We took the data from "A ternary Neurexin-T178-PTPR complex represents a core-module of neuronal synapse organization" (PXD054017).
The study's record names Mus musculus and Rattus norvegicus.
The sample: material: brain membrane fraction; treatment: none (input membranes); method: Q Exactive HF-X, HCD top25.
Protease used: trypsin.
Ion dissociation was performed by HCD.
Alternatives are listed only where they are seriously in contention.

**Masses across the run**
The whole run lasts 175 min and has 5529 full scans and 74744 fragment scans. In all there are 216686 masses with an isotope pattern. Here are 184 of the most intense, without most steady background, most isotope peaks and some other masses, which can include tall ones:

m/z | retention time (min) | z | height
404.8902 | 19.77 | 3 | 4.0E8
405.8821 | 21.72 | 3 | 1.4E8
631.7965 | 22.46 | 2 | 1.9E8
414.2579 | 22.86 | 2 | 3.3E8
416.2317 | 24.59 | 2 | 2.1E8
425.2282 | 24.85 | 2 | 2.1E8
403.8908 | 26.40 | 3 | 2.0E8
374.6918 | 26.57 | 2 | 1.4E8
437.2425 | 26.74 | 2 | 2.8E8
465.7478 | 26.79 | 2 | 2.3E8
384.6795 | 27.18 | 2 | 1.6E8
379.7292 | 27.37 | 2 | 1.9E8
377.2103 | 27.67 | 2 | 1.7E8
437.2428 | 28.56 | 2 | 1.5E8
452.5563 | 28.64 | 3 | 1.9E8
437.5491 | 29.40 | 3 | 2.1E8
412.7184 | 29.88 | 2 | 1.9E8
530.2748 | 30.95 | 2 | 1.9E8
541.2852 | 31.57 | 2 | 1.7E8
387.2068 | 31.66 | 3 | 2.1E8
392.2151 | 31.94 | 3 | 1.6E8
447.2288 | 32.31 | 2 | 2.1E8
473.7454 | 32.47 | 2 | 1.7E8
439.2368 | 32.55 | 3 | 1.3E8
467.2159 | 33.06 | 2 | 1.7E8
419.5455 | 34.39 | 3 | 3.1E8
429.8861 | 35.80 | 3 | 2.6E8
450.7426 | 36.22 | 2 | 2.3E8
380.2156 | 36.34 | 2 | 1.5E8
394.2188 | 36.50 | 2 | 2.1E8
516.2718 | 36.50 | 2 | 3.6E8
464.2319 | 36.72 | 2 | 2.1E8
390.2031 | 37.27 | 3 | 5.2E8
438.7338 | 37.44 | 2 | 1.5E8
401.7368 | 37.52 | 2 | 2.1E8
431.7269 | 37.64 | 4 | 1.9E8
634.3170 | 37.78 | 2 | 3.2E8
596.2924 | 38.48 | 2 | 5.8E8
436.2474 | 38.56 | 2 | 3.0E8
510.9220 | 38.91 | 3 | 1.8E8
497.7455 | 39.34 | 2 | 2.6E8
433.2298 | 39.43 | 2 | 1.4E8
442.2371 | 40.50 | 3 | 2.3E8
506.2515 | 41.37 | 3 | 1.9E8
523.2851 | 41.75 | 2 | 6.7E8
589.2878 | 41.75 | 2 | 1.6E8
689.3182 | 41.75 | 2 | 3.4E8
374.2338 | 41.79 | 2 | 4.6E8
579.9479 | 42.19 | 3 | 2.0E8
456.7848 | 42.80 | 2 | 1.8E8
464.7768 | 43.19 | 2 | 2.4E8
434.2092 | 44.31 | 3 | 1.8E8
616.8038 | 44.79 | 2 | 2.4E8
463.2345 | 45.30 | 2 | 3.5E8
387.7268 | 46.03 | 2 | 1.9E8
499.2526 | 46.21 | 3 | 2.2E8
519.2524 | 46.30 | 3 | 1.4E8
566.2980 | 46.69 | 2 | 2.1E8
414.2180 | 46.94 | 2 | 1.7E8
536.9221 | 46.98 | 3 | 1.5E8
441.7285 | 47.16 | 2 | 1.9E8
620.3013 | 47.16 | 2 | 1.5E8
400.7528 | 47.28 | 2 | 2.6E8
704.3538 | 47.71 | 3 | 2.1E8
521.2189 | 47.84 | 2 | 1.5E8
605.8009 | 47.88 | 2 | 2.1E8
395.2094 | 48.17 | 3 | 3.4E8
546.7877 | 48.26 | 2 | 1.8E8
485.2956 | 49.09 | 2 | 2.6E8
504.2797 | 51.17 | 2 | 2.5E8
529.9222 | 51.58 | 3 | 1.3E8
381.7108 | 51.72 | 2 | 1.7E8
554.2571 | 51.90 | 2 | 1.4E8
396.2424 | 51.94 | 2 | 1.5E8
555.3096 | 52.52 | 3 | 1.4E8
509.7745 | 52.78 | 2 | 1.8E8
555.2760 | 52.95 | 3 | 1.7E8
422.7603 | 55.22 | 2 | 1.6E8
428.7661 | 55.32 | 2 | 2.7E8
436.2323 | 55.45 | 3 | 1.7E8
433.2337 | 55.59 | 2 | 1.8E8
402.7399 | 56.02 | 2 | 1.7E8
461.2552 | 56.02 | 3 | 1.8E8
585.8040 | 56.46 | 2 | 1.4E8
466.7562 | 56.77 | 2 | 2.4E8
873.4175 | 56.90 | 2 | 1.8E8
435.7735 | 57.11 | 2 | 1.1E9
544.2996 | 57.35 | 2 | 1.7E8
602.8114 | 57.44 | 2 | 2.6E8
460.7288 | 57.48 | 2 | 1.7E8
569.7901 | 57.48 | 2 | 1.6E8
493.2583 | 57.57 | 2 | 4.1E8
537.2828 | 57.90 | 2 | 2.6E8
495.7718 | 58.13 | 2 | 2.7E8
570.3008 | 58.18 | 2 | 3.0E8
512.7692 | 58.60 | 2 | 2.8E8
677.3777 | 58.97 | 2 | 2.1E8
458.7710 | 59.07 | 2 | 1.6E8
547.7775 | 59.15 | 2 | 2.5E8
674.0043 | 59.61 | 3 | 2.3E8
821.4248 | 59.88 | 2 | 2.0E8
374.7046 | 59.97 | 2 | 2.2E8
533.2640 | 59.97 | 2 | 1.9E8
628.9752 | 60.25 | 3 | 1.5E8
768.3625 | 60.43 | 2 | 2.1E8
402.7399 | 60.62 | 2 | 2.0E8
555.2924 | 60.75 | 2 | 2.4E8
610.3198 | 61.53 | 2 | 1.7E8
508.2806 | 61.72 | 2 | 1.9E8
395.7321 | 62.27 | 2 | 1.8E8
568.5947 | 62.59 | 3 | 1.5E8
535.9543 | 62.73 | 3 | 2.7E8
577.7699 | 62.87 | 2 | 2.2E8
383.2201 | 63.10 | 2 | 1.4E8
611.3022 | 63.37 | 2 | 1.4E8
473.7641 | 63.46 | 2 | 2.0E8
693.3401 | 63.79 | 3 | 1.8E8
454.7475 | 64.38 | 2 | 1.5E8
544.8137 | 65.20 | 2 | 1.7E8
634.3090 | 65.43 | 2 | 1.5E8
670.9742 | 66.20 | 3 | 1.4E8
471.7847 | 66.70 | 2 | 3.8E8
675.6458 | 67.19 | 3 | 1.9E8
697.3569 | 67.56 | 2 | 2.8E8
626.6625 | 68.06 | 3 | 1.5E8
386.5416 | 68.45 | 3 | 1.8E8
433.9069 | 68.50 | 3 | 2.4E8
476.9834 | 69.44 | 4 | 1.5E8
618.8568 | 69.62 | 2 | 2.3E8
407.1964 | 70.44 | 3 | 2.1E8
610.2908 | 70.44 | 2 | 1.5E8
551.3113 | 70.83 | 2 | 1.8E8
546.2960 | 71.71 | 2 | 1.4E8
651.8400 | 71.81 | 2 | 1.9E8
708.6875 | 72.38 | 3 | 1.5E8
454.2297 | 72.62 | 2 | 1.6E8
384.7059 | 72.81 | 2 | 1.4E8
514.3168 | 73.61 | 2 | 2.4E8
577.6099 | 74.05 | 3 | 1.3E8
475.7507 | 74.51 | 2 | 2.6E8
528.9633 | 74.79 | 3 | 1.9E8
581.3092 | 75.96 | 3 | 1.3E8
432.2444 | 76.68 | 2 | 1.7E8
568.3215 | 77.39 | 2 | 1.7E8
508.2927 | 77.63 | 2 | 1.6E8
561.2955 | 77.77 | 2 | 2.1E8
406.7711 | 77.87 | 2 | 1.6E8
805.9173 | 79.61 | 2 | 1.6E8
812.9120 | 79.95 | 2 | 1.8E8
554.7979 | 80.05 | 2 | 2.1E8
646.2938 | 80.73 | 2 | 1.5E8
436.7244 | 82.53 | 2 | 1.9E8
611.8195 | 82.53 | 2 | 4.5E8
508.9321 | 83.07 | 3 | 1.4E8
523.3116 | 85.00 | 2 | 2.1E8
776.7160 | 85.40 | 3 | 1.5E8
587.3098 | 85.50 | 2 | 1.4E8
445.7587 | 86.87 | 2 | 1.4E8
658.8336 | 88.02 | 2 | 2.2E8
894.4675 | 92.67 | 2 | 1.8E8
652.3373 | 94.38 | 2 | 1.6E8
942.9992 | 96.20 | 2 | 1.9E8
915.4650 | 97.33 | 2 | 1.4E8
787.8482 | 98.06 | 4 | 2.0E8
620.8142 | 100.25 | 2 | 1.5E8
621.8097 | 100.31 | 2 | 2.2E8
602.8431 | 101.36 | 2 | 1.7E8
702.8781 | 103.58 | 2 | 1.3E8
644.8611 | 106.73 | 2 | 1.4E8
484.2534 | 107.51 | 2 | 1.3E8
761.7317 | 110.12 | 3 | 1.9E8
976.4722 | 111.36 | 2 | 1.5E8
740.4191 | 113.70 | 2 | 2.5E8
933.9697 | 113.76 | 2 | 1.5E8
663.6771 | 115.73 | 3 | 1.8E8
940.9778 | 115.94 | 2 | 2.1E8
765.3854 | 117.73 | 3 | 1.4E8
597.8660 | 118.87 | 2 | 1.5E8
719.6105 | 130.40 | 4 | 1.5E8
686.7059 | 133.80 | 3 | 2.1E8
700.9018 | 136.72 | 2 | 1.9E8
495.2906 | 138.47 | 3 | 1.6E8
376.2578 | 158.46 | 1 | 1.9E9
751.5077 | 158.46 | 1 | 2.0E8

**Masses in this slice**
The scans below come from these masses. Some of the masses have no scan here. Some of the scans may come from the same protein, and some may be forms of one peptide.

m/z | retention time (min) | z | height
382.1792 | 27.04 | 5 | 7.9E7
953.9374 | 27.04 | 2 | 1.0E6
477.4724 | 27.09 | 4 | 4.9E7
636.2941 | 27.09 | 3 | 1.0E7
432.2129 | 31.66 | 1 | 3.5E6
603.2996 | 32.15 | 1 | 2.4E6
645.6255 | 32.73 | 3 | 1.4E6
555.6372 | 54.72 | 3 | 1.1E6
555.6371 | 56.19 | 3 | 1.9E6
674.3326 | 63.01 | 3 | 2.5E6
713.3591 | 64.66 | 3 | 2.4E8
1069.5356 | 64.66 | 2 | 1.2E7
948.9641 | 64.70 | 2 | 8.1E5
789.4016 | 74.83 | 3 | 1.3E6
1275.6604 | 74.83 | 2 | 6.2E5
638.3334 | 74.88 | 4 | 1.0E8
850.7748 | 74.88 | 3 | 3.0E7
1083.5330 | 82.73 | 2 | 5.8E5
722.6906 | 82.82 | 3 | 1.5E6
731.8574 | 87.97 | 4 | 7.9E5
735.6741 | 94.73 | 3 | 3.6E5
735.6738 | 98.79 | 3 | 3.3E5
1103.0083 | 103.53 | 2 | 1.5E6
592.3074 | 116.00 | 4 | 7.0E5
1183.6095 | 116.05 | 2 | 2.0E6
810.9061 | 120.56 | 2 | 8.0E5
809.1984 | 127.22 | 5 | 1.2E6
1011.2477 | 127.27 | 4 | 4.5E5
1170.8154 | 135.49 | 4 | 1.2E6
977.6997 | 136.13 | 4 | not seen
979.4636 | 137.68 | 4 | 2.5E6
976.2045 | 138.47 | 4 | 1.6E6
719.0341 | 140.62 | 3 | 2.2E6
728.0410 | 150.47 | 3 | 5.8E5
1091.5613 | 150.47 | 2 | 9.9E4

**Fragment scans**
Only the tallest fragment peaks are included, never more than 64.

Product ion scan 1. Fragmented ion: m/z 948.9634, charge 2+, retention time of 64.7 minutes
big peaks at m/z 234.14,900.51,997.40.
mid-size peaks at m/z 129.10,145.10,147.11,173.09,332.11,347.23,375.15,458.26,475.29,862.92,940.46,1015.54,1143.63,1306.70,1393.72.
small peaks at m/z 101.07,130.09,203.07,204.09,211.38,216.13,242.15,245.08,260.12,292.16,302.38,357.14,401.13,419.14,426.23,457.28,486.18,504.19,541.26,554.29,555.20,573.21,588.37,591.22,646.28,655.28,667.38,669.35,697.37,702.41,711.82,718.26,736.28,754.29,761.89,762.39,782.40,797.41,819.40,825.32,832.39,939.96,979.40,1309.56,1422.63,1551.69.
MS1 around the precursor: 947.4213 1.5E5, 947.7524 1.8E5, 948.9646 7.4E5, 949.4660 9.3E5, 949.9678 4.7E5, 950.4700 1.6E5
Interpreted peaks: 147.11 [y1 +K], 234.14 [y2 +S], 347.23 [y3 +L], 475.29 [y4 +Q], 588.37 [y5 +I], 702.41 [y6 +N], 900.51 [y8 +PT], 1015.54 [y9 +D], 1143.63 [y10 +K], 1306.70 [y11 +Y], 1393.72 [y12 +S], 697.37 [y12^2], 761.89 [y13^2 +E], 819.40 [y14^2 +D], 862.92 [y15^2 +S], 173.09 [b2 +TA], 260.12 [b3 +S], 375.15 [b4 +D], 504.19 [b5 +E], 591.22 [b6 +S], 754.29 [b7 +Y], 997.40 [b9 +KD], 1309.56 [b12 +PTN], 655.28 [b12^2], 1422.63 [b13 +I], 711.82 [b13^2], 832.39 [b15^2 +QL], 129.10 [y1-H2O], 130.09 [y1-NH3], 216.13 [y2-H2O], 457.28 [y4-H2O], 458.26 [y4-NH3], 357.14 [b4-H2O], 486.18 [b5-H2O], 573.21 [b6-H2O], 736.28 [b7-H2O], 979.40 [b9-H2O], 646.28 [b12-H2O^2], 145.10 [a2], 939.96 [precursor-H2O^2], 940.46 [precursor-NH3^2], 203.07 [int. SD], 242.15 [int. IQ], 245.08 [int. DE], 292.16 [int. YK], 332.11 [int. SDE], 419.14 [int. SDES], 426.23 [int. PTNI], 554.29 [int. PTNIQ], 667.38 [int. PTNIQL], 101.07 [immonium Q], 762.39 [y13^2 M+1]
Potential peptides:
1) TASDESYKDPTNIQLSK | 0.99

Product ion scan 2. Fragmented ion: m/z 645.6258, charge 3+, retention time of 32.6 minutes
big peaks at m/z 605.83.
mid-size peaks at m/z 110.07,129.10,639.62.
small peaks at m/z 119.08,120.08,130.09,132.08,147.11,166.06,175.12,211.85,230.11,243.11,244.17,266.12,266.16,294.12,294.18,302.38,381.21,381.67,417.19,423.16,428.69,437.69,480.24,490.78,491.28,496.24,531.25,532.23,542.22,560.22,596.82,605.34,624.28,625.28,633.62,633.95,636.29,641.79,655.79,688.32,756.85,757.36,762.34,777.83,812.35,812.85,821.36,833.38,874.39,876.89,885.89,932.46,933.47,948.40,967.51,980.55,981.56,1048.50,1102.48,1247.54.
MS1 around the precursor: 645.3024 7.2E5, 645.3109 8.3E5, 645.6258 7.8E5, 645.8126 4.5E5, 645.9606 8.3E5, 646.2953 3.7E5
Interpreted peaks: 147.11 [y1 +K], 294.18 [y2 +F], 381.21 [y3 +S], 496.24 [y4 +D], 625.28 [y5 +E], 762.34 [y6 +H], 381.67 [y6^2], 833.38 [y7 +A], 417.19 [y7^2], 948.40 [y8 +D], 531.25 [y9^2 +I], 1247.54 [y11 +GE], 624.28 [y11^2], 756.85 [y13^2 +HK], 166.06 [b1 +[Formyl]-H], 294.12 [b2 +Q], 423.16 [b3 +E], 560.22 [b4 +H], 688.32 [b5 +K], 874.39 [b7 +GE], 437.69 [b7^2], 1102.48 [b9 +ID], 655.79 [b11^2 +AH], 777.83 [b13^2 +ED], 129.10 [y1-H2O], 130.09 [y1-NH3], 876.89 [y15-NH3^2], 428.69 [b7-H2O^2], 812.35 [b14-H2O^2], 266.12 [a2], 532.23 [a4], 639.62 [precursor-H2O^3], 266.16 [int. HK], 110.07 [immonium H], 120.08 [immonium F], 757.36 [y13^2 M+1], 812.85 [b14-H2O^2 M+1]
Potential peptides:
1) [Formyl]-HQEHKGEIDAHEDSFK | 0.80
2) anything else | 0.20

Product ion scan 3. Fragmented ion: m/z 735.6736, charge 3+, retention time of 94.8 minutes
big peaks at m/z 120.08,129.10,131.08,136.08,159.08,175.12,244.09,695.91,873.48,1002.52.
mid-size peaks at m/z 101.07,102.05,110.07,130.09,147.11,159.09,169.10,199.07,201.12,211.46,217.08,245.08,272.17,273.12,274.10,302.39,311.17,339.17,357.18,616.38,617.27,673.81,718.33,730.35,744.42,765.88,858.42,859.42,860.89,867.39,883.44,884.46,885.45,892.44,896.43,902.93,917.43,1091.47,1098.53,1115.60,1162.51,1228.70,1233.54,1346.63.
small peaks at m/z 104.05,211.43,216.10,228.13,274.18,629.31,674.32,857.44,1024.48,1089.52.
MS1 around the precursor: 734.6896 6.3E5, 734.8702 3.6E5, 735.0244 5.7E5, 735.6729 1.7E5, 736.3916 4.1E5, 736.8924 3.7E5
Interpreted peaks: 175.12 [y1 +R], 274.18 [y2 +V], 867.39 [y7], 1091.47 [y9 +SH], 1162.51 [y10 +A], 1233.54 [y11 +A], 617.27 [y11^2], 1346.63 [y12 +L], 673.81 [y12^2], 730.35 [y13^2 +L], 765.88 [y14^2 +A], 858.42 [y16^2 +GQ], 159.08 [b2 +SA], 274.10 [b3 +D], 131.08 [a2], 273.12 [int. SGQ], 101.07 [immonium Q], 102.05 [immonium E], 110.07 [immonium H], 136.08 [immonium Y], 674.32 [y12^2 M+1]
Potential peptides:
1) SADESGQALLAASHYAS[Formyl]DEVR | 0.75
2) SADESGQALLAAS[Formyl]HYASDEVR | 0.05
3) anything else | 0.20

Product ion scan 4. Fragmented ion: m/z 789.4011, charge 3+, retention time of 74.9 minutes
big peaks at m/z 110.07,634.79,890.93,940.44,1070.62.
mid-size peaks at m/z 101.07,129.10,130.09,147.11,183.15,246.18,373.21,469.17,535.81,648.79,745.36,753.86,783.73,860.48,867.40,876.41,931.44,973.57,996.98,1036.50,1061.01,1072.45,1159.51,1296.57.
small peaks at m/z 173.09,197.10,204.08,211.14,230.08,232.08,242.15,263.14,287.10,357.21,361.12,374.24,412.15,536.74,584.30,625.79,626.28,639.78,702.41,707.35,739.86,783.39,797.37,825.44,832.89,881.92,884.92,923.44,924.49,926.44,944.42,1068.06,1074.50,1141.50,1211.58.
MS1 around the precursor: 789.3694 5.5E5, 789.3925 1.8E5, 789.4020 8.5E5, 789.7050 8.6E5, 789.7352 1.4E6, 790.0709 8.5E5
Interpreted peaks: 147.11 [y1 +K], 246.18 [y2 +V], 374.24 [y3 +Q], 702.41 [y6 +SQI], 860.48 [y8 +SA], 973.57 [y9 +L], 1070.62 [y10 +P], 535.81 [y10^2], 1068.06 [y19^2], 232.08 [b2 +C[Carbamidomethyl]A], 361.12 [b3 +E], 944.42 [b8], 536.74 [b9^2 +Q], 1159.51 [b10 +S], 1296.57 [b11 +H], 648.79 [b11^2], 753.86 [b13^2 +PL], 797.37 [b14^2 +S], 832.89 [b15^2 +A], 876.41 [b16^2 +S], 940.44 [b17^2 +Q], 996.98 [b18^2 +I], 1061.01 [b19^2 +Q], 129.10 [y1-H2O], 130.09 [y1-NH3], 357.21 [y3-NH3], 1141.50 [b10-H2O], 639.78 [b11-H2O^2], 867.40 [b16-H2O^2], 931.44 [b17-H2O^2], 204.08 [a2], 783.73 [precursor-NH3^3], 183.15 [int. PL-CO], 211.14 [int. PL], 242.15 [int. LQ], 584.30 [int. PLSASQ], 101.07 [immonium Q], 110.07 [immonium H]
Potential peptides:
1) C[Carbamidomethyl]AEADRLQQSHPLSASQIQVK | 0.99

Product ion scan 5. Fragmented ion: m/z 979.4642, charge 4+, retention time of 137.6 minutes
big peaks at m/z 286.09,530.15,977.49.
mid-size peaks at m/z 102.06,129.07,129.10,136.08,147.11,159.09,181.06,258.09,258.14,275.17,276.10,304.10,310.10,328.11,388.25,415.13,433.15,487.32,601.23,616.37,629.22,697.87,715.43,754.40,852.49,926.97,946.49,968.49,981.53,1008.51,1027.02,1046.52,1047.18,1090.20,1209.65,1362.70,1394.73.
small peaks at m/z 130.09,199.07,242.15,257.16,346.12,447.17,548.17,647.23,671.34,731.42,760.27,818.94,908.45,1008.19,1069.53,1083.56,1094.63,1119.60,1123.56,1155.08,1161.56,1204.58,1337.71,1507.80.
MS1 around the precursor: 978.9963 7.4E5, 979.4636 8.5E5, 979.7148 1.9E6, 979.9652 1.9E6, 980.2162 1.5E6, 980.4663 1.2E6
Interpreted peaks: 147.11 [y1 +K], 275.17 [y2 +Q], 388.25 [y3 +L], 487.32 [y4 +V], 616.37 [y5 +E], 715.43 [y6 +V], 852.49 [y7 +H], 981.53 [y8 +E], 1094.63 [y9 +L], 1209.65 [y10 +D], 1337.71 [y11 +Q], 1394.73 [y12 +G], 697.87 [y12^2], 1507.80 [y13 +L], 754.40 [y13^2], 818.94 [y14^2 +E], 926.97 [y16^2 +SE], 977.49 [y17^2 +T], 1027.02 [y18^2 +V], 1083.56 [y19^2 +I], 1008.19 [y26^3], 1046.52 [y27^3 +D], 1090.20 [y28^3 +M], 1161.56 [y30^3 +DV], 1204.58 [y31^3 +E], 304.10 [b2 +EC[Propionamide]], 548.17 [b4 +ED], 647.23 [b5 +V], 129.10 [y1-H2O], 130.09 [y1-NH3], 257.16 [y2-H2O], 258.14 [y2-NH3], 968.49 [y17-H2O^2], 286.09 [b2-H2O], 415.13 [b3-H2O], 530.15 [b4-H2O], 629.22 [b5-H2O], 760.27 [b6-H2O], 102.06 [a1], 276.10 [a2], 242.15 [int. LQ], 328.11 [int. SEE-H2O], 346.12 [int. SEE], 433.15 [int. MDW], 447.17 [int. TSEE], 159.09 [immonium W], 1008.51 [y26^3 M+1]
Potential peptides:
1) EC[Propionamide]EDVMDWINDKEAIVTSEELGQDLEHVEVLQK | 0.75
2) anything else | 0.25

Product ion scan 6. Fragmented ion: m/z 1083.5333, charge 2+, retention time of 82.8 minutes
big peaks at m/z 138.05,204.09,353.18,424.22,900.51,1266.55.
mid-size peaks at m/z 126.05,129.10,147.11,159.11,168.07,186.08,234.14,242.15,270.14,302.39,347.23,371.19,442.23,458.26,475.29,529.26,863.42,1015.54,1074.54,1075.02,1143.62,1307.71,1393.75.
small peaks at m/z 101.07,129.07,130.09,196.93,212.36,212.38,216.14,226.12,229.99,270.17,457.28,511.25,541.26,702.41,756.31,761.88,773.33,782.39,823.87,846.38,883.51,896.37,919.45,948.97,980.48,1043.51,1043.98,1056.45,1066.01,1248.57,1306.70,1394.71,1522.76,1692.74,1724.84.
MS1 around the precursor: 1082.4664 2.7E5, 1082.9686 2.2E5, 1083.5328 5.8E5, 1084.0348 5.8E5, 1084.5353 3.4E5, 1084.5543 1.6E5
Relative to scan 1, the neutral mass is about 269.14 Da heavier. Shared peaks include scan 1's y4, y6, y8, y9, y10, y11, y12 and y13^2. Shifted by that mass, divided by the ion's charge: that scan's b2 to 442.23 (b4 here), b3 to 529.26 (b5 here), b5 to 773.33 (b7 here), b9 to 1266.55 (b11 here), b13^2 to 846.38 (b15^2 here).
Interpreted peaks: 147.11 [y1 +K], 234.14 [y2 +S], 347.23 [y3 +L], 475.29 [y4 +Q], 702.41 [y6 +NI], 900.51 [y8 +PT], 1015.54 [y9 +D], 1143.62 [y10 +K], 1306.70 [y11 +Y], 1393.75 [y12 +S], 1522.76 [y13 +E], 761.88 [y13^2], 1724.84 [y15 +SD], 948.97 [y17^2 +TA], 270.14 [b2 +[Formyl]-LQ], 371.19 [b3 +T], 442.23 [b4 +A], 529.26 [b5 +S], 773.33 [b7 +DE], 1266.55 [b11], 846.38 [b15^2], 129.10 [y1-H2O], 130.09 [y1-NH3], 216.14 [y2-H2O], 457.28 [y4-H2O], 458.26 [y4-NH3], 883.51 [y8-NH3], 353.18 [b3-H2O], 424.22 [b4-H2O], 511.25 [b5-H2O], 756.31 [b7-NH3], 1248.57 [b11-H2O], 242.15 [a2], 1074.54 [precursor-H2O^2], 1075.02 [precursor-NH3^2], 101.07 [immonium Q], 1307.71 [y11 M+1]
Potential peptides:
1) [Formyl]-LQTASDESYKDPTNIQLSK | 0.90

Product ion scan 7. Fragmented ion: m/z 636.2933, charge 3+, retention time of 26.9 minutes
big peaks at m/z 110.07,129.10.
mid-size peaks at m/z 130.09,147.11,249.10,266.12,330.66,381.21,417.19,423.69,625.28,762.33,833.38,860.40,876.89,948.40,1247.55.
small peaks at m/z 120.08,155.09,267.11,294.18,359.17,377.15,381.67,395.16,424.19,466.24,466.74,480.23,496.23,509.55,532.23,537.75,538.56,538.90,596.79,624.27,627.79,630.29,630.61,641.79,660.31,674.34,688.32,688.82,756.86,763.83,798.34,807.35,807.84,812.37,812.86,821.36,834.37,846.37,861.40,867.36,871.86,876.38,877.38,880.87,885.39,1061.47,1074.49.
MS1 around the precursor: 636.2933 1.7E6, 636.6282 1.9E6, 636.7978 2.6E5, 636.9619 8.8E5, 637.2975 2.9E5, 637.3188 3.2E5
Interpreted peaks: 147.11 [y1 +K], 294.18 [y2 +F], 381.21 [y3 +S], 496.23 [y4 +D], 625.28 [y5 +E], 762.33 [y6 +H], 381.67 [y6^2], 833.38 [y7 +A], 417.19 [y7^2], 948.40 [y8 +D], 1061.47 [y9 +I], 1247.55 [y11 +GE], 624.27 [y11^2], 688.32 [y12^2 +K], 756.86 [y13^2 +H], 821.36 [y14^2 +E], 885.39 [y15^2 +Q], 266.12 [b2 +HQ], 395.16 [b3 +E], 532.23 [b4 +H], 660.31 [b5 +K], 330.66 [b5^2], 359.17 [b6^2 +G], 846.37 [b7 +E], 423.69 [b7^2], 480.23 [b8^2 +I], 1074.49 [b9 +D], 537.75 [b9^2], 641.79 [b11^2 +AH], 763.83 [b13^2 +ED], 807.35 [b14^2 +S], 880.87 [b15^2 +F], 129.10 [y1-H2O], 130.09 [y1-NH3], 812.37 [y14-H2O^2], 812.86 [y14-NH3^2], 876.38 [y15-H2O^2], 876.89 [y15-NH3^2], 249.10 [b2-NH3], 377.15 [b3-H2O], 798.34 [b14-H2O^2], 871.86 [b15-H2O^2], 630.29 [precursor-H2O^3], 630.61 [precursor-NH3^3], 267.11 [int. EH], 110.07 [immonium H], 120.08 [immonium F], 424.19 [b7^2 M+1], 688.82 [y12^2 M+1], 807.84 [b14^2 M+1], 834.37 [y7 M+1], 877.38 [y15-NH3^2 M+1]
Potential peptides:
1) HQEHKGEIDAHEDSFK | 0.99

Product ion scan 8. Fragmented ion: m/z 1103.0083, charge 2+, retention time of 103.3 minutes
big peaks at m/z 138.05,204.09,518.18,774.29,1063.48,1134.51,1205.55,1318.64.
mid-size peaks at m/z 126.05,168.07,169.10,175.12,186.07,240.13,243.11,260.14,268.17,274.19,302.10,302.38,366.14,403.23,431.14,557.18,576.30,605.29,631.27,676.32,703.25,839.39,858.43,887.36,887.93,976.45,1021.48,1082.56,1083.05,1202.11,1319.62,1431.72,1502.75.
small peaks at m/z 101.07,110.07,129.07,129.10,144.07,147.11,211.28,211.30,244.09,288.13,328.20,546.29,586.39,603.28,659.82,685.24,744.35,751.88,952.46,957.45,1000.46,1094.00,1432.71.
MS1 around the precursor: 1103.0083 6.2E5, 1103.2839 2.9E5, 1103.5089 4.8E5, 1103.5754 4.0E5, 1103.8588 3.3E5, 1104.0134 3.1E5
Interpreted peaks: no assignments
Potential peptides: none found

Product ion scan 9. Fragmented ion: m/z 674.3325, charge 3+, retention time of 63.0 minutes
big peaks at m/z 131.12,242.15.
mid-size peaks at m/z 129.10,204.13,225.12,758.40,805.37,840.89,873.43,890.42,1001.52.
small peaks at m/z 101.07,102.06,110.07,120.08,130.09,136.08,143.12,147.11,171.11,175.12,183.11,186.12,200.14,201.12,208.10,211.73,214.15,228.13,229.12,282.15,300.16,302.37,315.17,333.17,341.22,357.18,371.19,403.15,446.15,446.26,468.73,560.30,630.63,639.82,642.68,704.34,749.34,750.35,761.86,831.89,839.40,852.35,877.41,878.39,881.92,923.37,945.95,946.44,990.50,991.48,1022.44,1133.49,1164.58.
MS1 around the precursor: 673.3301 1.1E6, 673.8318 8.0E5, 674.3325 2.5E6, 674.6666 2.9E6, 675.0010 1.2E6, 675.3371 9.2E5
Interpreted peaks: 147.11 [y1 +K], 204.13 [y2 +G], 333.17 [y3 +Q[Deamidated]], 446.26 [y4 +L], 560.30 [y5 +N], 758.40 [y7 +PT], 873.43 [y8 +D], 1001.52 [y9 +K], 1164.58 [y10 +Y], 639.82 [y11^2 +N], 704.34 [y12^2 +E], 761.86 [y13^2 +D], 805.37 [y14^2 +S], 840.89 [y15^2 +A], 890.42 [y16^2 +V], 242.15 [b2 +LQ], 341.22 [b3 +V], 129.10 [y1-H2O], 130.09 [y1-NH3], 186.12 [y2-H2O], 315.17 [y3-H2O], 371.19 [y7-NH3^2], 225.12 [b2-NH3], 214.15 [a2], 143.12 [int. VA-CO], 171.11 [int. VA], 200.14 [int. QV-CO], 228.13 [int. QV], 300.16 [int. LQ[Deamidated]G], 357.18 [int. NLQ[Deamidated]], 403.15 [int. ASDE], 446.15 [int. SDEN], 101.07 [immonium Q], 102.06 [immonium E], 136.08 [immonium Y]
Potential peptides:
1) LQVASDENYKDPTNLQ[Deamidated]GK | 0.99

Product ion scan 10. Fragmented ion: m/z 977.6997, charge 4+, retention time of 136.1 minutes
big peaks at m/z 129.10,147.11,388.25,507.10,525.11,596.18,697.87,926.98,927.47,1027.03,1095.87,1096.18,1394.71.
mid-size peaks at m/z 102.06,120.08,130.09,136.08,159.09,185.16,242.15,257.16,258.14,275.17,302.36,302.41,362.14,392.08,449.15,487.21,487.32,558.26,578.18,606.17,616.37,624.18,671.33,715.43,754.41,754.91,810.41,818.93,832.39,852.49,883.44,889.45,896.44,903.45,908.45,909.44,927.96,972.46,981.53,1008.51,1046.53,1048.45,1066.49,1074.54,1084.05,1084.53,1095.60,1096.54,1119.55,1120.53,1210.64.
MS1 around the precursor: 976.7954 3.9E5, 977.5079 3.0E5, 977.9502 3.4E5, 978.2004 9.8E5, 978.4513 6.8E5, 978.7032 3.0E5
Interpreted peaks: 147.11 [y1 +K], 275.17 [y2 +Q], 388.25 [y3 +L], 487.32 [y4 +V], 616.37 [y5 +E], 715.43 [y6 +V], 852.49 [y7 +H], 981.53 [y8 +E], 1394.71 [y12], 697.87 [y12^2], 754.41 [y13^2 +L], 818.93 [y14^2 +E], 883.44 [y15^2 +E], 926.98 [y16^2 +S], 1027.03 [y18^2 +VT], 908.45 [y24^3], 1046.53 [y27^3 +DWI], 525.11 [b4], 624.18 [b5 +V], 129.10 [y1-H2O], 130.09 [y1-NH3], 257.16 [y2-H2O], 258.14 [y2-NH3], 810.41 [y14-NH3^2], 1074.54 [y19-H2O^2], 392.08 [b3-H2O], 507.10 [b4-H2O], 606.17 [b5-H2O], 102.06 [a1], 596.18 [a5], 242.15 [int. LQ], 362.14 [int. DVM[Oxidation]], 449.15 [int. M[Oxidation]DW], 487.21 [int. NDKE], 159.09 [immonium W], 754.91 [y13^2 M+1], 927.47 [y16^2 M+1], 927.96 [y16^2 M+2]
Potential peptides:
1) EC[Trioxidation]EDVM[Oxidation]DWINDKEAIVTSEELGQDLEHVEVLQK | 0.80
2) anything else | 0.20

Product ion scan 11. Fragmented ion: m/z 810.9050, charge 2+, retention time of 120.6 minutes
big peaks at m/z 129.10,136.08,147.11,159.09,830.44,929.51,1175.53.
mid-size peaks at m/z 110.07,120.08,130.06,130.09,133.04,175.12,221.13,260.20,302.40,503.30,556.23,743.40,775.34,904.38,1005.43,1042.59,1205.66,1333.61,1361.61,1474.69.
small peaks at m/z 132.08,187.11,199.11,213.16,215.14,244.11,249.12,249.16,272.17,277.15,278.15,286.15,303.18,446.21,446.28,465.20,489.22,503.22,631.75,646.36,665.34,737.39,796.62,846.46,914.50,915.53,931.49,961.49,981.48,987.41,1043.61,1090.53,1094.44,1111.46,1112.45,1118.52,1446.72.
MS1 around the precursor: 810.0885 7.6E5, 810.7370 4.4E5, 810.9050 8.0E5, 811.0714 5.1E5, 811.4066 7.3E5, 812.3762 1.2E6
Interpreted peaks: 147.11 [y1 +K], 260.20 [y2 +I], 446.28 [y3 +W], 503.30 [y4 +G], 846.46 [y7 +ETI], 961.49 [y8 +D], 446.21 [b3 +[Formyl]-FNR], 775.34 [b6 +DVD], 904.38 [b7 +E], 1005.43 [b8 +T], 503.22 [b8^2], 1118.52 [b9 +I], 1175.53 [b10 +G], 1361.61 [b11 +W], 1474.69 [b12 +I], 129.10 [y1-H2O], 130.09 [y1-NH3], 987.41 [b8-H2O], 1090.53 [a9], 1333.61 [a11], 1446.72 [a12], 215.14 [int. TI], 244.11 [int. GW], 120.08 [immonium F], 159.09 [immonium W]
Potential peptides:
1) [Formyl]-FNRDVDETIGWIK | 0.35
2) anything else | 0.65

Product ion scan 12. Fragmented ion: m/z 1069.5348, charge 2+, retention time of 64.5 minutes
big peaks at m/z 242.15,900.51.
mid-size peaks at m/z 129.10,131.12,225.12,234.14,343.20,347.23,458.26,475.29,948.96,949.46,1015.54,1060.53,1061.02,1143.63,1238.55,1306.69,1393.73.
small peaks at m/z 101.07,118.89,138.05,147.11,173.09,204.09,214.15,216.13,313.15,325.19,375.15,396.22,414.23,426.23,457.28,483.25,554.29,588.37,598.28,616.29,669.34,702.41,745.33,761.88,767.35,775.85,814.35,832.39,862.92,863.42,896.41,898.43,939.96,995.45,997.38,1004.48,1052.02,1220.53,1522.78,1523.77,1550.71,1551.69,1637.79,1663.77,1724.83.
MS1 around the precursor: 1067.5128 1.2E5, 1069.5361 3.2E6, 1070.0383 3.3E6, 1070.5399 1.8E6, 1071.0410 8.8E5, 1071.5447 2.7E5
Compared with scan 6, the neutral mass is about 28.00 Da lighter. Shared peaks include that scan's y9, y10, y11, y12, y13, y13^2, y15 and y17^2. Moved by the same mass: scan 6's b2 to 242.15, b3 to 343.20, b4 to 414.23, b7 to 745.33, b11 to 1238.55.
Interpreted peaks: 147.11 [y1 +K], 234.14 [y2 +S], 347.23 [y3 +L], 475.29 [y4 +Q], 588.37 [y5 +I], 702.41 [y6 +N], 900.51 [y8 +PT], 1015.54 [y9 +D], 1143.63 [y10 +K], 1306.69 [y11 +Y], 1393.73 [y12 +S], 1522.78 [y13 +E], 761.88 [y13^2], 1637.79 [y14 +D], 1724.83 [y15 +S], 862.92 [y15^2], 898.43 [y16^2 +A], 948.96 [y17^2 +T], 242.15 [b2 +LQ], 343.20 [b3 +T], 414.23 [b4 +A], 616.29 [b6 +SD], 745.33 [b7 +E], 1238.55 [b11], 1550.71 [b14 +PTN], 775.85 [b14^2], 1663.77 [b15 +I], 129.10 [y1-H2O], 216.13 [y2-H2O], 457.28 [y4-H2O], 458.26 [y4-NH3], 939.96 [y17-H2O^2], 1004.48 [y18-NH3^2], 225.12 [b2-NH3], 325.19 [b3-H2O], 396.22 [b4-H2O], 483.25 [b5-H2O], 598.28 [b6-H2O], 814.35 [b8-H2O], 1220.53 [b11-H2O], 767.35 [b14-NH3^2], 214.15 [a2], 1060.53 [precursor-H2O^2], 1061.02 [precursor-NH3^2], 173.09 [int. TA], 313.15 [int. PTN], 375.15 [int. TASD], 426.23 [int. PTNI], 554.29 [int. PTNIQ], 101.07 [immonium Q], 863.42 [y15^2 M+1], 949.46 [y17^2 M+1], 1523.77 [y13 M+1], 1551.69 [b14 M+1]
Potential peptides:
1) LQTASDESYKDPTNIQLSK | 0.99

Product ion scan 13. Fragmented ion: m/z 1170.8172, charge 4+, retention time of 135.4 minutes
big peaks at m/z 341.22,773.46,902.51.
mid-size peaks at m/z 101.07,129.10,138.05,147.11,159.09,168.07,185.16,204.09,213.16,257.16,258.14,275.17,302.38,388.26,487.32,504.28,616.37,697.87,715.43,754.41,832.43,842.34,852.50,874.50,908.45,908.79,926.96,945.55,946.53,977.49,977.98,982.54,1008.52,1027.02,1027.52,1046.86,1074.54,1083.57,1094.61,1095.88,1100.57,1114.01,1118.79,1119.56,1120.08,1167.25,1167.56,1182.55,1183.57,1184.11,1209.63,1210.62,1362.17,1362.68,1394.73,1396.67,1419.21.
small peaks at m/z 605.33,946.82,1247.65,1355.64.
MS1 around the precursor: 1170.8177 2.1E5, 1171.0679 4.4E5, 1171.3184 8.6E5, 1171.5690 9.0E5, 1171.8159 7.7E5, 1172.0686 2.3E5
Interpreted peaks: 147.11 [y1 +K], 275.17 [y2 +Q], 388.26 [y3 +L], 487.32 [y4 +V], 616.37 [y5 +E], 715.43 [y6 +V], 852.50 [y7 +H], 1094.61 [y9 +LE], 1209.63 [y10 +D], 605.33 [y10^2], 1394.73 [y12 +GQ], 697.87 [y12^2], 754.41 [y13^2 +L], 926.96 [y16^2 +SEE], 977.49 [y17^2 +T], 1027.02 [y18^2 +V], 1083.57 [y19^2 +I], 1247.65 [y22^2 +KEA], 1362.17 [y24^2 +ND], 908.45 [y24^3], 213.16 [b2 +LV], 341.22 [b3 +Q], 504.28 [b4 +Y], 773.46 [b6 +LR], 902.51 [b7 +E], 1182.55 [b9 +C[Trioxidation]E], 1355.64 [b34^3], 129.10 [y1-H2O], 257.16 [y2-H2O], 258.14 [y2-NH3], 185.16 [a2], 874.50 [a7], 101.07 [immonium Q], 159.09 [immonium W], 908.79 [y24^3 M+1], 977.98 [y17^2 M+1], 1027.52 [y18^2 M+1], 1183.57 [b9 M+1], 1210.62 [y10 M+1], 1362.68 [y24^2 M+1]
Potential peptides:
1) LVQYLREC[Trioxidation]EDVM[Oxidation]DWINDKEAIVTSEELGQDLEHVEVLQK | 0.85
2) anything else | 0.15

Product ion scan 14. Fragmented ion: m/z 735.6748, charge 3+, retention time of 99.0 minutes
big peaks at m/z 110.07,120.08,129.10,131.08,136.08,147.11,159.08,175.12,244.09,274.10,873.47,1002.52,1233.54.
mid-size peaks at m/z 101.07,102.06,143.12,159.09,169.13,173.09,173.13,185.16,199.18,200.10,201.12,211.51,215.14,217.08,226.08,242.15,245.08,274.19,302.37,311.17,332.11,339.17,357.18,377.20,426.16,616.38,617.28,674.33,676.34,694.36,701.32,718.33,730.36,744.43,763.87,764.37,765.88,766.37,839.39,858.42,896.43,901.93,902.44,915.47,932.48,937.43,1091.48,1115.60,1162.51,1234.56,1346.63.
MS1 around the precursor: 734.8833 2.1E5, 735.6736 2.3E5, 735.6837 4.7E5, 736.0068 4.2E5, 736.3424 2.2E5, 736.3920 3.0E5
Interpreted peaks: 175.12 [y1 +R], 274.19 [y2 +V], 839.39 [y7], 1091.48 [y9 +S[Formyl]H], 1162.51 [y10 +A], 1233.54 [y11 +A], 617.28 [y11^2], 1346.63 [y12 +L], 730.36 [y13^2 +L], 765.88 [y14^2 +A], 858.42 [y16^2 +GQ], 901.93 [y17^2 +S], 159.08 [b2 +SA], 274.10 [b3 +D], 131.08 [a2], 332.11 [int. DES], 101.07 [immonium Q], 102.06 [immonium E], 110.07 [immonium H], 136.08 [immonium Y], 902.44 [y17^2 M+1], 1234.56 [y11 M+1]
Potential peptides:
1) SADESGQALLAAS[Formyl]HYASDEVR | 0.85
2) anything else | 0.15

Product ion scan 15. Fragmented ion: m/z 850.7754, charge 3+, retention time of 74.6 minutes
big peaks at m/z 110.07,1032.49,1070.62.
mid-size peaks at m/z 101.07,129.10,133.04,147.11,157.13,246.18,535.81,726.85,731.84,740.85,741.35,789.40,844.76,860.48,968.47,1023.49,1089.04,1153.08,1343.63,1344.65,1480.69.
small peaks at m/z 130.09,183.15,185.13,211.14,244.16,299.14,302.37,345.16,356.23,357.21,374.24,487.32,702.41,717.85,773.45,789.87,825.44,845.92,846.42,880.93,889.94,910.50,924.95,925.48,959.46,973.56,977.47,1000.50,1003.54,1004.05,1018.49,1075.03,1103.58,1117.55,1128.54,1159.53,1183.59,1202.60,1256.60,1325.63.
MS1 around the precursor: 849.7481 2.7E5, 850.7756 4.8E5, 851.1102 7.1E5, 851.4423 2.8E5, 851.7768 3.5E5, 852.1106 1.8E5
Compared with scan 4, the neutral mass is about 184.12 Da heavier. Shared peaks include scan 4's y1, y2, y3, y6, y8, y9, y10 and y10^2. Moved by the same mass, divided by the ion's charge: that scan's b8 to 1128.54 (b10 here), b10 to 1343.63 (b12 here), b11 to 1480.69 (b13 here), b11^2 to 740.85 (b13^2 here), b13^2 to 845.92 (b15^2 here).
Interpreted peaks: 147.11 [y1 +K], 246.18 [y2 +V], 374.24 [y3 +Q], 487.32 [y4 +I], 244.16 [y4^2], 702.41 [y6 +SQ], 773.45 [y7 +A], 860.48 [y8 +S], 973.56 [y9 +L], 1070.62 [y10 +P], 535.81 [y10^2], 910.50 [y16^2], 1003.54 [y18^2 +AD], 1103.58 [y20^2 +AE], 1183.59 [y21^2 +C[Carbamidomethyl]], 789.40 [y21^3], 185.13 [b2 +AL], 345.16 [b3 +C[Carbamidomethyl]], 1000.50 [b9], 1128.54 [b10 +Q], 1256.60 [b11 +Q], 1343.63 [b12 +S], 1480.69 [b13 +H], 740.85 [b13^2], 845.92 [b15^2 +PL], 924.95 [b17^2 +SA], 968.47 [b18^2 +S], 1032.49 [b19^2 +Q], 1089.04 [b20^2 +I], 1153.08 [b21^2 +Q], 1202.60 [b22^2 +V], 129.10 [y1-H2O], 130.09 [y1-NH3], 356.23 [y3-H2O], 357.21 [y3-NH3], 1325.63 [b12-H2O], 731.84 [b13-H2O^2], 880.93 [b16-NH3^2], 959.46 [b18-H2O^2], 1023.49 [b19-H2O^2], 157.13 [a2], 844.76 [precursor-H2O^3], 183.15 [int. PL-CO], 211.14 [int. PL], 101.07 [immonium Q], 110.07 [immonium H], 133.04 [immonium C(cam)], 741.35 [b13^2 M+1], 846.42 [b15^2 M+1], 1004.05 [y18^2 M+1], 1344.65 [b12 M+1]
Potential peptides:
1) ALC[Carbamidomethyl]AEADRLQQSHPLSASQIQVK | 0.99

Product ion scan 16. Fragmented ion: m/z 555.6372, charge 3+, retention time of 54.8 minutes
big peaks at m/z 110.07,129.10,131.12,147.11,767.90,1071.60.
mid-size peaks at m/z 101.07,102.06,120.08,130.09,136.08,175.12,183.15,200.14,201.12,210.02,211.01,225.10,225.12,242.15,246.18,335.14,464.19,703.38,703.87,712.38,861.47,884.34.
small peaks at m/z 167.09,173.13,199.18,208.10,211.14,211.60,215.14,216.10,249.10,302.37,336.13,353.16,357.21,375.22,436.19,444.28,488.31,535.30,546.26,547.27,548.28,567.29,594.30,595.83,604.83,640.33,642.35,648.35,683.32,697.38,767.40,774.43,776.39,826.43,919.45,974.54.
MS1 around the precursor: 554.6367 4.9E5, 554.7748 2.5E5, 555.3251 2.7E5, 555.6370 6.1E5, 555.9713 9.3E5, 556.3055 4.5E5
Interpreted peaks: 147.11 [y1 +K], 246.18 [y2 +V], 375.22 [y3 +Q[Deamidated]], 488.31 [y4 +I], 774.43 [y7 +ASQ], 861.47 [y8 +S], 974.54 [y9 +L], 1071.60 [y10 +P], 604.83 [y11^2 +H], 648.35 [y12^2 +S], 712.38 [y13^2 +Q], 242.15 [b2 +LQ], 594.30 [b5 +QSH], 129.10 [y1-H2O], 130.09 [y1-NH3], 357.21 [y3-H2O], 595.83 [y11-H2O^2], 703.87 [y13-NH3^2], 767.40 [y14-H2O^2], 767.90 [y14-NH3^2], 225.12 [b2-NH3], 173.13 [int. LS-CO], 183.15 [int. PL-CO], 201.12 [int. LS], 211.14 [int. PL], 216.10 [int. QS], 225.10 [int. SH], 335.14 [int. QSH-H2O], 353.16 [int. QSH], 101.07 [immonium Q], 110.07 [immonium H]
Potential peptides:
1) LQQSHPLSASQIQ[Deamidated]VK | 0.98

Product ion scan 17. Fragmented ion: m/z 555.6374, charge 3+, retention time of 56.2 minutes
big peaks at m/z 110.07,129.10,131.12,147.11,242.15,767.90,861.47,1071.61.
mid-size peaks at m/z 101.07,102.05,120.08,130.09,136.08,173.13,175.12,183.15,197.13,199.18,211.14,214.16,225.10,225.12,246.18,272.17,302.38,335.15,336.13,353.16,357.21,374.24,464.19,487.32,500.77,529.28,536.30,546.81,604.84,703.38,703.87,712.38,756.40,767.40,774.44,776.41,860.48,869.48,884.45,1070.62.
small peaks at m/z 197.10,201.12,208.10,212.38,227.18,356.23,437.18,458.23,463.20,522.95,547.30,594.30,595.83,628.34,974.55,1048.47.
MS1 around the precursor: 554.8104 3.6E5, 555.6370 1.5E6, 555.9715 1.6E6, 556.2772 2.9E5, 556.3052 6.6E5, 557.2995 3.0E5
The same precursor as scan 16. A modification may sit on another residue here, which would move the fragments between the two sites. The peaks in common include that scan's y1, y2, y7, y8, y9, y10, y11^2 and y13^2.
Interpreted peaks: 147.11 [y1 +K], 246.18 [y2 +V], 374.24 [y3 +Q], 487.32 [y4 +I], 703.38 [y6 +SQ[Deamidated]], 774.44 [y7 +A], 861.47 [y8 +S], 974.55 [y9 +L], 1071.61 [y10 +P], 536.30 [y10^2], 604.84 [y11^2 +H], 712.38 [y13^2 +QS], 776.41 [y14^2 +Q], 242.15 [b2 +LQ], 594.30 [b5 +QSH], 129.10 [y1-H2O], 130.09 [y1-NH3], 356.23 [y3-H2O], 357.21 [y3-NH3], 595.83 [y11-H2O^2], 703.87 [y13-NH3^2], 767.40 [y14-H2O^2], 767.90 [y14-NH3^2], 225.12 [b2-NH3], 214.16 [a2], 173.13 [int. LS-CO], 183.15 [int. PL-CO], 197.10 [int. SH-CO], 201.12 [int. LS], 211.14 [int. PL], 225.10 [int. SH], 335.15 [int. QSH-H2O], 353.16 [int. QSH], 101.07 [immonium Q], 110.07 [immonium H]
Potential peptides:
1) LQQSHPLSASQ[Deamidated]IQVK | 0.95

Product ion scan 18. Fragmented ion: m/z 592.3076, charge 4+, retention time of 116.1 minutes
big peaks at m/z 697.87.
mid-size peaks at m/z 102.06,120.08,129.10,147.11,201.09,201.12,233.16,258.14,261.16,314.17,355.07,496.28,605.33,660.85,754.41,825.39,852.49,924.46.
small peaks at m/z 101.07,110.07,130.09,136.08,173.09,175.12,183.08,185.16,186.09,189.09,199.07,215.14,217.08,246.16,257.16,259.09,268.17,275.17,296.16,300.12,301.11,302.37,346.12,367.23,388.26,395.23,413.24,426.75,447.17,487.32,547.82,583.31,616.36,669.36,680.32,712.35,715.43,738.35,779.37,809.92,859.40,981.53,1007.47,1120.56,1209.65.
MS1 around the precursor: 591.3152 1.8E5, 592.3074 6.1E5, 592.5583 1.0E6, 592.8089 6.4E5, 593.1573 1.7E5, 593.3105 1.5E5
Compared with scan 13, the neutral mass is about 2314.04 Da lighter. Recurring here: that scan's y4, y5, y6, y7, y10, y10^2, y12^2 and y13^2.
Interpreted peaks: 147.11 [y1 +K], 275.17 [y2 +Q], 388.26 [y3 +L], 487.32 [y4 +V], 616.36 [y5 +E], 715.43 [y6 +V], 852.49 [y7 +H], 426.75 [y7^2], 981.53 [y8 +E], 547.82 [y9^2 +L], 1209.65 [y10 +D], 605.33 [y10^2], 669.36 [y11^2 +Q], 697.87 [y12^2 +G], 754.41 [y13^2 +L], 201.09 [b2 +EA], 314.17 [b3 +I], 413.24 [b4 +V], 859.40 [b8], 129.10 [y1-H2O], 130.09 [y1-NH3], 257.16 [y2-H2O], 258.14 [y2-NH3], 660.85 [y11-NH3^2], 809.92 [y14-H2O^2], 183.08 [b2-H2O], 296.16 [b3-H2O], 395.23 [b4-H2O], 496.28 [b5-H2O], 583.31 [b6-H2O], 712.35 [b7-H2O], 102.06 [a1], 173.09 [a2], 186.09 [int. GQ], 189.09 [int. TS], 199.07 [int. SE-H2O], 201.12 [int. VT], 217.08 [int. SE], 259.09 [int. EE], 301.11 [int. GQD], 346.12 [int. SEE], 447.17 [int. TSEE], 101.07 [immonium Q], 110.07 [immonium H]
Potential peptides:
1) EAIVTSEELGQDLEHVEVLQK | 0.99

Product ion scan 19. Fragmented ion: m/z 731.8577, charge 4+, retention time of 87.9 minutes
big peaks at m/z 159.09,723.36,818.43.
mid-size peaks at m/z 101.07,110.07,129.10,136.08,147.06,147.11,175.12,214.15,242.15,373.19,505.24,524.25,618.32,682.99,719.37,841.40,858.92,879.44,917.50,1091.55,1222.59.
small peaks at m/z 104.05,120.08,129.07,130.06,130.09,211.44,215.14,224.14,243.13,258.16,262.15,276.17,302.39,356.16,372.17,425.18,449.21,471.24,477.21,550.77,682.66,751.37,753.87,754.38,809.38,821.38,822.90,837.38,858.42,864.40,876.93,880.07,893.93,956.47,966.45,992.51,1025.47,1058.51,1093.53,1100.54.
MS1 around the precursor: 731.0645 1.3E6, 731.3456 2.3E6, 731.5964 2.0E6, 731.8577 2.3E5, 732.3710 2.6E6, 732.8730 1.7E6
Interpreted peaks: 147.11 [y1 +K], 879.44 [y8], 1093.53 [y10 +VN[Deamidated]], 754.38 [y13^2 +EER], 822.90 [y14^2 +H], 858.42 [y15^2 +A], 893.93 [y16^2 +A], 1058.51 [y19^2 +TDL], 276.17 [b2 +KF], 809.38 [b6], 1025.47 [b8 +TD], 682.66 [b17^3], 129.10 [y1-H2O], 130.09 [y1-NH3], 258.16 [b2-H2O], 101.07 [immonium Q], 110.07 [immonium H], 120.08 [immonium F], 682.99 [b17^3 M+1], 858.92 [y15^2 M+1]
Potential peptides:
1) KFEEFQTDLAAHEERVN[Deamidated]EVSQFAAK | 0.30
2) KFEEFQTDLAAHEERVNEVSQ[Deamidated]FAAK | 0.10
3) anything else | 0.60

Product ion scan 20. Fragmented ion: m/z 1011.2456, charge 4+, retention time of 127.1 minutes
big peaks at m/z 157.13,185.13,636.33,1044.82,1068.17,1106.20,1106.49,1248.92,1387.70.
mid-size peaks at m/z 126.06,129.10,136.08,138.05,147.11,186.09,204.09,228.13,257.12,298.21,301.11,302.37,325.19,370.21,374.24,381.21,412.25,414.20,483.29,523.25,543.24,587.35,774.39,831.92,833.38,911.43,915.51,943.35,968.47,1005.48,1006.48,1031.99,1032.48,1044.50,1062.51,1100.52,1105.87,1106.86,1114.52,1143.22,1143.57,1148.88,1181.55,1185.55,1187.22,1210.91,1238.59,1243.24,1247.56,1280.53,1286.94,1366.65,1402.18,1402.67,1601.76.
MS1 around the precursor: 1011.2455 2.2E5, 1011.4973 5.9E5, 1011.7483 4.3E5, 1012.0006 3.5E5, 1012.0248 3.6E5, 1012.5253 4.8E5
Relative to scan 7, this peptide measures about 2135.10 Da heavier. The peaks in common include scan 7's y1, y3, y7 and y11.
Interpreted peaks: 147.11 [y1 +K], 381.21 [y3 +SF], 833.38 [y7], 1247.56 [y11], 1031.99 [y17^2], 1366.65 [y24^2], 911.43 [y24^3], 1402.18 [y25^2 +A], 1006.48 [y27^3 +DV], 1044.50 [y28^3 +N], 1601.76 [y29^2 +A], 1068.17 [y29^3], 1105.87 [y30^3 +L], 1148.88 [y31^3 +E], 1187.22 [y32^3 +D], 1210.91 [y33^3 +A], 1248.92 [y34^3 +N], 185.13 [b2 +AL], 298.21 [b3 +I], 412.25 [b4 +N], 483.29 [b5 +A], 129.10 [y1-H2O], 157.13 [a2], 228.13 [int. VAG], 301.11 [int. NAD], 414.20 [int. INAD], 1044.82 [y28^3 M+1], 1106.20 [y30^3 M+1], 1402.67 [y25^2 M+1]
Potential peptides:
1) ALINADELANDVAGAEALLDRHQEHKGEIDAHEDSFK | 0.90

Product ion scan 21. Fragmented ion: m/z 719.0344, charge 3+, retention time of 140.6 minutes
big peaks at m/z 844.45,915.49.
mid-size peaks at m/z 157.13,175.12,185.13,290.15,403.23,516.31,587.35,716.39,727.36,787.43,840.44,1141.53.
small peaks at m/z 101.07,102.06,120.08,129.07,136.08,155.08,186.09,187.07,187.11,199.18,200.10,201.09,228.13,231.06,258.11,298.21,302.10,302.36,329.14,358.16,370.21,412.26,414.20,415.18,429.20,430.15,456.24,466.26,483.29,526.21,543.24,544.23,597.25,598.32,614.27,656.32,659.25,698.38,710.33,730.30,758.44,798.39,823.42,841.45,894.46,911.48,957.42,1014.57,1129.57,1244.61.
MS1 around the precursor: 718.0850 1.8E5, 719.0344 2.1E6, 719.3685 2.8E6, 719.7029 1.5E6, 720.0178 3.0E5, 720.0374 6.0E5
Interpreted peaks: 175.12 [y1 +R], 290.15 [y2 +D], 403.23 [y3 +L], 516.31 [y4 +L], 587.35 [y5 +A], 716.39 [y6 +E], 787.43 [y7 +A], 844.45 [y8 +G], 915.49 [y9 +A], 1129.57 [y11 +DV], 1244.61 [y12 +N[Deamidated]], 185.13 [b2 +AL], 298.21 [b3 +I], 412.26 [b4 +N], 483.29 [b5 +A], 598.32 [b6 +D], 727.36 [b7 +E], 840.44 [b8 +L], 911.48 [b9 +A], 1141.53 [b11 +N[Deamidated]D], 698.38 [y6-H2O], 466.26 [b5-NH3], 710.33 [b7-NH3], 823.42 [b8-NH3], 894.46 [b9-NH3], 157.13 [a2], 101.07 [int. AG-CO], 129.07 [int. AG], 186.09 [int. NA], 187.07 [int. AD], 200.10 [int. AGA], 201.09 [int. AE], 228.13 [int. IN], 231.06 [int. N[Deamidated]D], 258.11 [int. GAE], 302.10 [int. AN[Deamidated]D], 329.14 [int. AGAE], 358.16 [int. DEL], 414.20 [int. INAD], 415.18 [int. LAN[Deamidated]D], 429.20 [int. ADEL], 430.15 [int. NADE], 102.06 [immonium E], 841.45 [b8 M+1]
Potential peptides:
1) ALINADELAN[Deamidated]DVAGAEALLDR | 0.40
2) anything else | 0.60

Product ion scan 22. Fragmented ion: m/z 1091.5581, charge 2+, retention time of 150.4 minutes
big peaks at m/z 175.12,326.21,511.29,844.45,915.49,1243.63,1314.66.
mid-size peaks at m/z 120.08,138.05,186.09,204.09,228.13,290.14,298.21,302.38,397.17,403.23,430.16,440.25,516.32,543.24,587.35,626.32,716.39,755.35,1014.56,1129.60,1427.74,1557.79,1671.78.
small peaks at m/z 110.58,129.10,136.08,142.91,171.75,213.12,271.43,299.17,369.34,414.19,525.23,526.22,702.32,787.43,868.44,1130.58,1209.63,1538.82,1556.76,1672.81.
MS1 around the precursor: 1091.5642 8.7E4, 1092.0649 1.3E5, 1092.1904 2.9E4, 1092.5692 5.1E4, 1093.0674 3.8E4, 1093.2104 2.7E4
Interpreted peaks: 175.12 [y1 +R], 290.14 [y2 +D], 403.23 [y3 +L], 516.32 [y4 +L], 587.35 [y5 +A], 716.39 [y6 +E], 787.43 [y7 +A], 844.45 [y8 +G], 915.49 [y9 +A], 1014.56 [y10 +V], 1129.60 [y11 +D], 1243.63 [y12 +N], 1314.66 [y13 +A], 1427.74 [y14 +L], 1556.76 [y15 +E], 213.12 [b2 +[Formyl]-AL], 326.21 [b3 +I], 440.25 [b4 +N], 511.29 [b5 +A], 626.32 [b6 +D], 755.35 [b7 +E], 868.44 [b8 +L], 298.21 [a3], 186.09 [int. NA], 228.13 [int. IN], 299.17 [int. INA], 414.19 [int. INAD], 430.16 [int. NADE], 1557.79 [y15 M+1]
Potential peptides:
1) [Formyl]-ALINADELANDVAGAEALLDR | 0.90

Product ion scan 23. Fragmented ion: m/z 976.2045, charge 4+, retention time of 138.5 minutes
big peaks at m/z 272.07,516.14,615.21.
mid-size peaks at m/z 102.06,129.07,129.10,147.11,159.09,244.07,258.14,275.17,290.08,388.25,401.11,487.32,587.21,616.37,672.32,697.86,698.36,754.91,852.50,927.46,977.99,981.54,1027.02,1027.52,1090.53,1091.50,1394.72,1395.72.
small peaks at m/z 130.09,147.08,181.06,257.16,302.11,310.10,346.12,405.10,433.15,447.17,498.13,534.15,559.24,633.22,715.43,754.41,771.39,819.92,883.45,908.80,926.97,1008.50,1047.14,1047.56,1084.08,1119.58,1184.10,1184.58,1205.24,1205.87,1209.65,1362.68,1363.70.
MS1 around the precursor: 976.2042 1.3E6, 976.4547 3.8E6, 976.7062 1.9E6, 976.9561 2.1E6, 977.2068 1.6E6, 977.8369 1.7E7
Against scan 18, the neutral mass is about 1535.59 Da heavier. Recurring here: that scan's y2, y3, y4, y5, y6, y7, y8 and y10.
Interpreted peaks: 147.11 [y1 +K], 275.17 [y2 +Q], 388.25 [y3 +L], 487.32 [y4 +V], 616.37 [y5 +E], 715.43 [y6 +V], 852.50 [y7 +H], 981.54 [y8 +E], 1209.65 [y10 +DL], 1395.72 [y12 +GQ[Deamidated]], 698.36 [y12^2], 754.91 [y13^2 +L], 927.46 [y16^2 +SEE], 977.99 [y17^2 +T], 1027.52 [y18^2 +V], 1084.08 [y19^2 +I], 1119.58 [y20^2 +A], 1184.10 [y21^2 +E], 1362.68 [y24^2 +NDK], 908.80 [y24^3], 1008.50 [y26^3 +WI], 1090.53 [y28^3 +MD], 290.08 [b2 +EC[Carbamidomethyl]], 534.15 [b4 +ED], 633.22 [b5 +V], 129.10 [y1-H2O], 130.09 [y1-NH3], 257.16 [y2-H2O], 258.14 [y2-NH3], 272.07 [b2-H2O], 401.11 [b3-H2O], 516.14 [b4-H2O], 615.21 [b5-H2O], 102.06 [a1], 302.11 [int. DW], 346.12 [int. SEE], 405.10 [int. C[Carbamidomethyl]ED], 433.15 [int. MDW], 447.17 [int. TSEE], 159.09 [immonium W]
Potential peptides:
1) EC[Carbamidomethyl]EDVMDWINDKEAIVTSEELGQ[Deamidated]DLEHVEVLQK | 0.70
2) anything else | 0.30

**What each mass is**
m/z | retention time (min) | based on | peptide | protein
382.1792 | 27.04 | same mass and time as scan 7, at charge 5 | HQEHKGEIDAHEDSFK | Sptan1
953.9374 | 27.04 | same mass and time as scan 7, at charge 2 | HQEHKGEIDAHEDSFK | Sptan1
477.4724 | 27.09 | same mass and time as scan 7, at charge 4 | HQEHKGEIDAHEDSFK | Sptan1
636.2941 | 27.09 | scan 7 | HQEHKGEIDAHEDSFK | Sptan1
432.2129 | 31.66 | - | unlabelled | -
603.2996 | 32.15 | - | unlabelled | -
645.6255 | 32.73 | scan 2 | [Formyl]-HQEHKGEIDAHEDSFK (uncertain) | Sptan1, if the peptide is right
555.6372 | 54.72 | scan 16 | LQQSHPLSASQIQ[Deamidated]VK | Sptan1
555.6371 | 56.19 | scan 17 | LQQSHPLSASQ[Deamidated]IQVK | Sptan1
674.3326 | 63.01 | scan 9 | LQVASDENYKDPTNLQ[Deamidated]GK | Sptan1
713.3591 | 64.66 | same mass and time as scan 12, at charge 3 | LQTASDESYKDPTNIQLSK | a variant or close relative of Sptan1
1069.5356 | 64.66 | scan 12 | LQTASDESYKDPTNIQLSK | a variant or close relative of Sptan1
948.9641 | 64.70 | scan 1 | TASDESYKDPTNIQLSK | a variant or close relative of Sptan1
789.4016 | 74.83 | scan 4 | C[Carbamidomethyl]AEADRLQQSHPLSASQIQVK | Sptan1
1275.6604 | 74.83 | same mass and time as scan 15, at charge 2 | ALC[Carbamidomethyl]AEADRLQQSHPLSASQIQVK | Sptan1
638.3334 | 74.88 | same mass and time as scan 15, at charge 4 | ALC[Carbamidomethyl]AEADRLQQSHPLSASQIQVK | Sptan1
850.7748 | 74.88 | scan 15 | ALC[Carbamidomethyl]AEADRLQQSHPLSASQIQVK | Sptan1
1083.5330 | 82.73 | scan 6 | [Formyl]-LQTASDESYKDPTNIQLSK | a variant or close relative of Sptan1
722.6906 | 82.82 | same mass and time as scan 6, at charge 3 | [Formyl]-LQTASDESYKDPTNIQLSK | a variant or close relative of Sptan1
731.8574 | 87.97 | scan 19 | KFEEFQTDLAAHEERVN[Deamidated]EVSQFAAK (only a guess) | Sptan1, if the peptide is right
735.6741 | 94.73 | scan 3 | SADESGQALLAASHYAS[Formyl]DEVR (site uncertain) | Sptan1
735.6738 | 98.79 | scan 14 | SADESGQALLAAS[Formyl]HYASDEVR | Sptan1
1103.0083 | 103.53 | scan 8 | unlabelled | -
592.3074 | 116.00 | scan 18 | EAIVTSEELGQDLEHVEVLQK | Sptan1
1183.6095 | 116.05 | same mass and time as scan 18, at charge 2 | EAIVTSEELGQDLEHVEVLQK | Sptan1
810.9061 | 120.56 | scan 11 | [Formyl]-FNRDVDETIGWIK (only a guess) | Sptan1, if the peptide is right
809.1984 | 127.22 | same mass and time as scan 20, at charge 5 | ALINADELANDVAGAEALLDRHQEHKGEIDAHEDSFK | Sptan1
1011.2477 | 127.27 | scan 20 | ALINADELANDVAGAEALLDRHQEHKGEIDAHEDSFK | Sptan1
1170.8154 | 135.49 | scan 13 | LVQYLREC[Trioxidation]EDVM[Oxidation]DWINDKEAIVTSEELGQDLEHVEVLQK | Sptan1
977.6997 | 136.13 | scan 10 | EC[Trioxidation]EDVM[Oxidation]DWINDKEAIVTSEELGQDLEHVEVLQK (uncertain) | Sptan1, if the peptide is right
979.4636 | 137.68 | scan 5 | EC[Propionamide]EDVMDWINDKEAIVTSEELGQDLEHVEVLQK (uncertain) | Sptan1, if the peptide is right
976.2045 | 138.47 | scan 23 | EC[Carbamidomethyl]EDVMDWINDKEAIVTSEELGQ[Deamidated]DLEHVEVLQK (uncertain) | Sptan1, if the peptide is right
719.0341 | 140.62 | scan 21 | ALINADELAN[Deamidated]DVAGAEALLDR (only a guess) | Sptan1, if the peptide is right
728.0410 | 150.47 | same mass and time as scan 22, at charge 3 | [Formyl]-ALINADELANDVAGAEALLDR | Sptan1
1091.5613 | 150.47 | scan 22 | [Formyl]-ALINADELANDVAGAEALLDR | Sptan1

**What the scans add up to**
- Scans 1, 3, 4, 6, 7, 9, 12, 13, 14, 15, 16, 17, 18, 20 and 22: 12 peptides of Spectrin alpha chain, non-erythrocytic 1 (Sptan1, P16546) or of its close relatives. Scans 2, 5, 10, 11, 19, 21 and 23 may belong here too.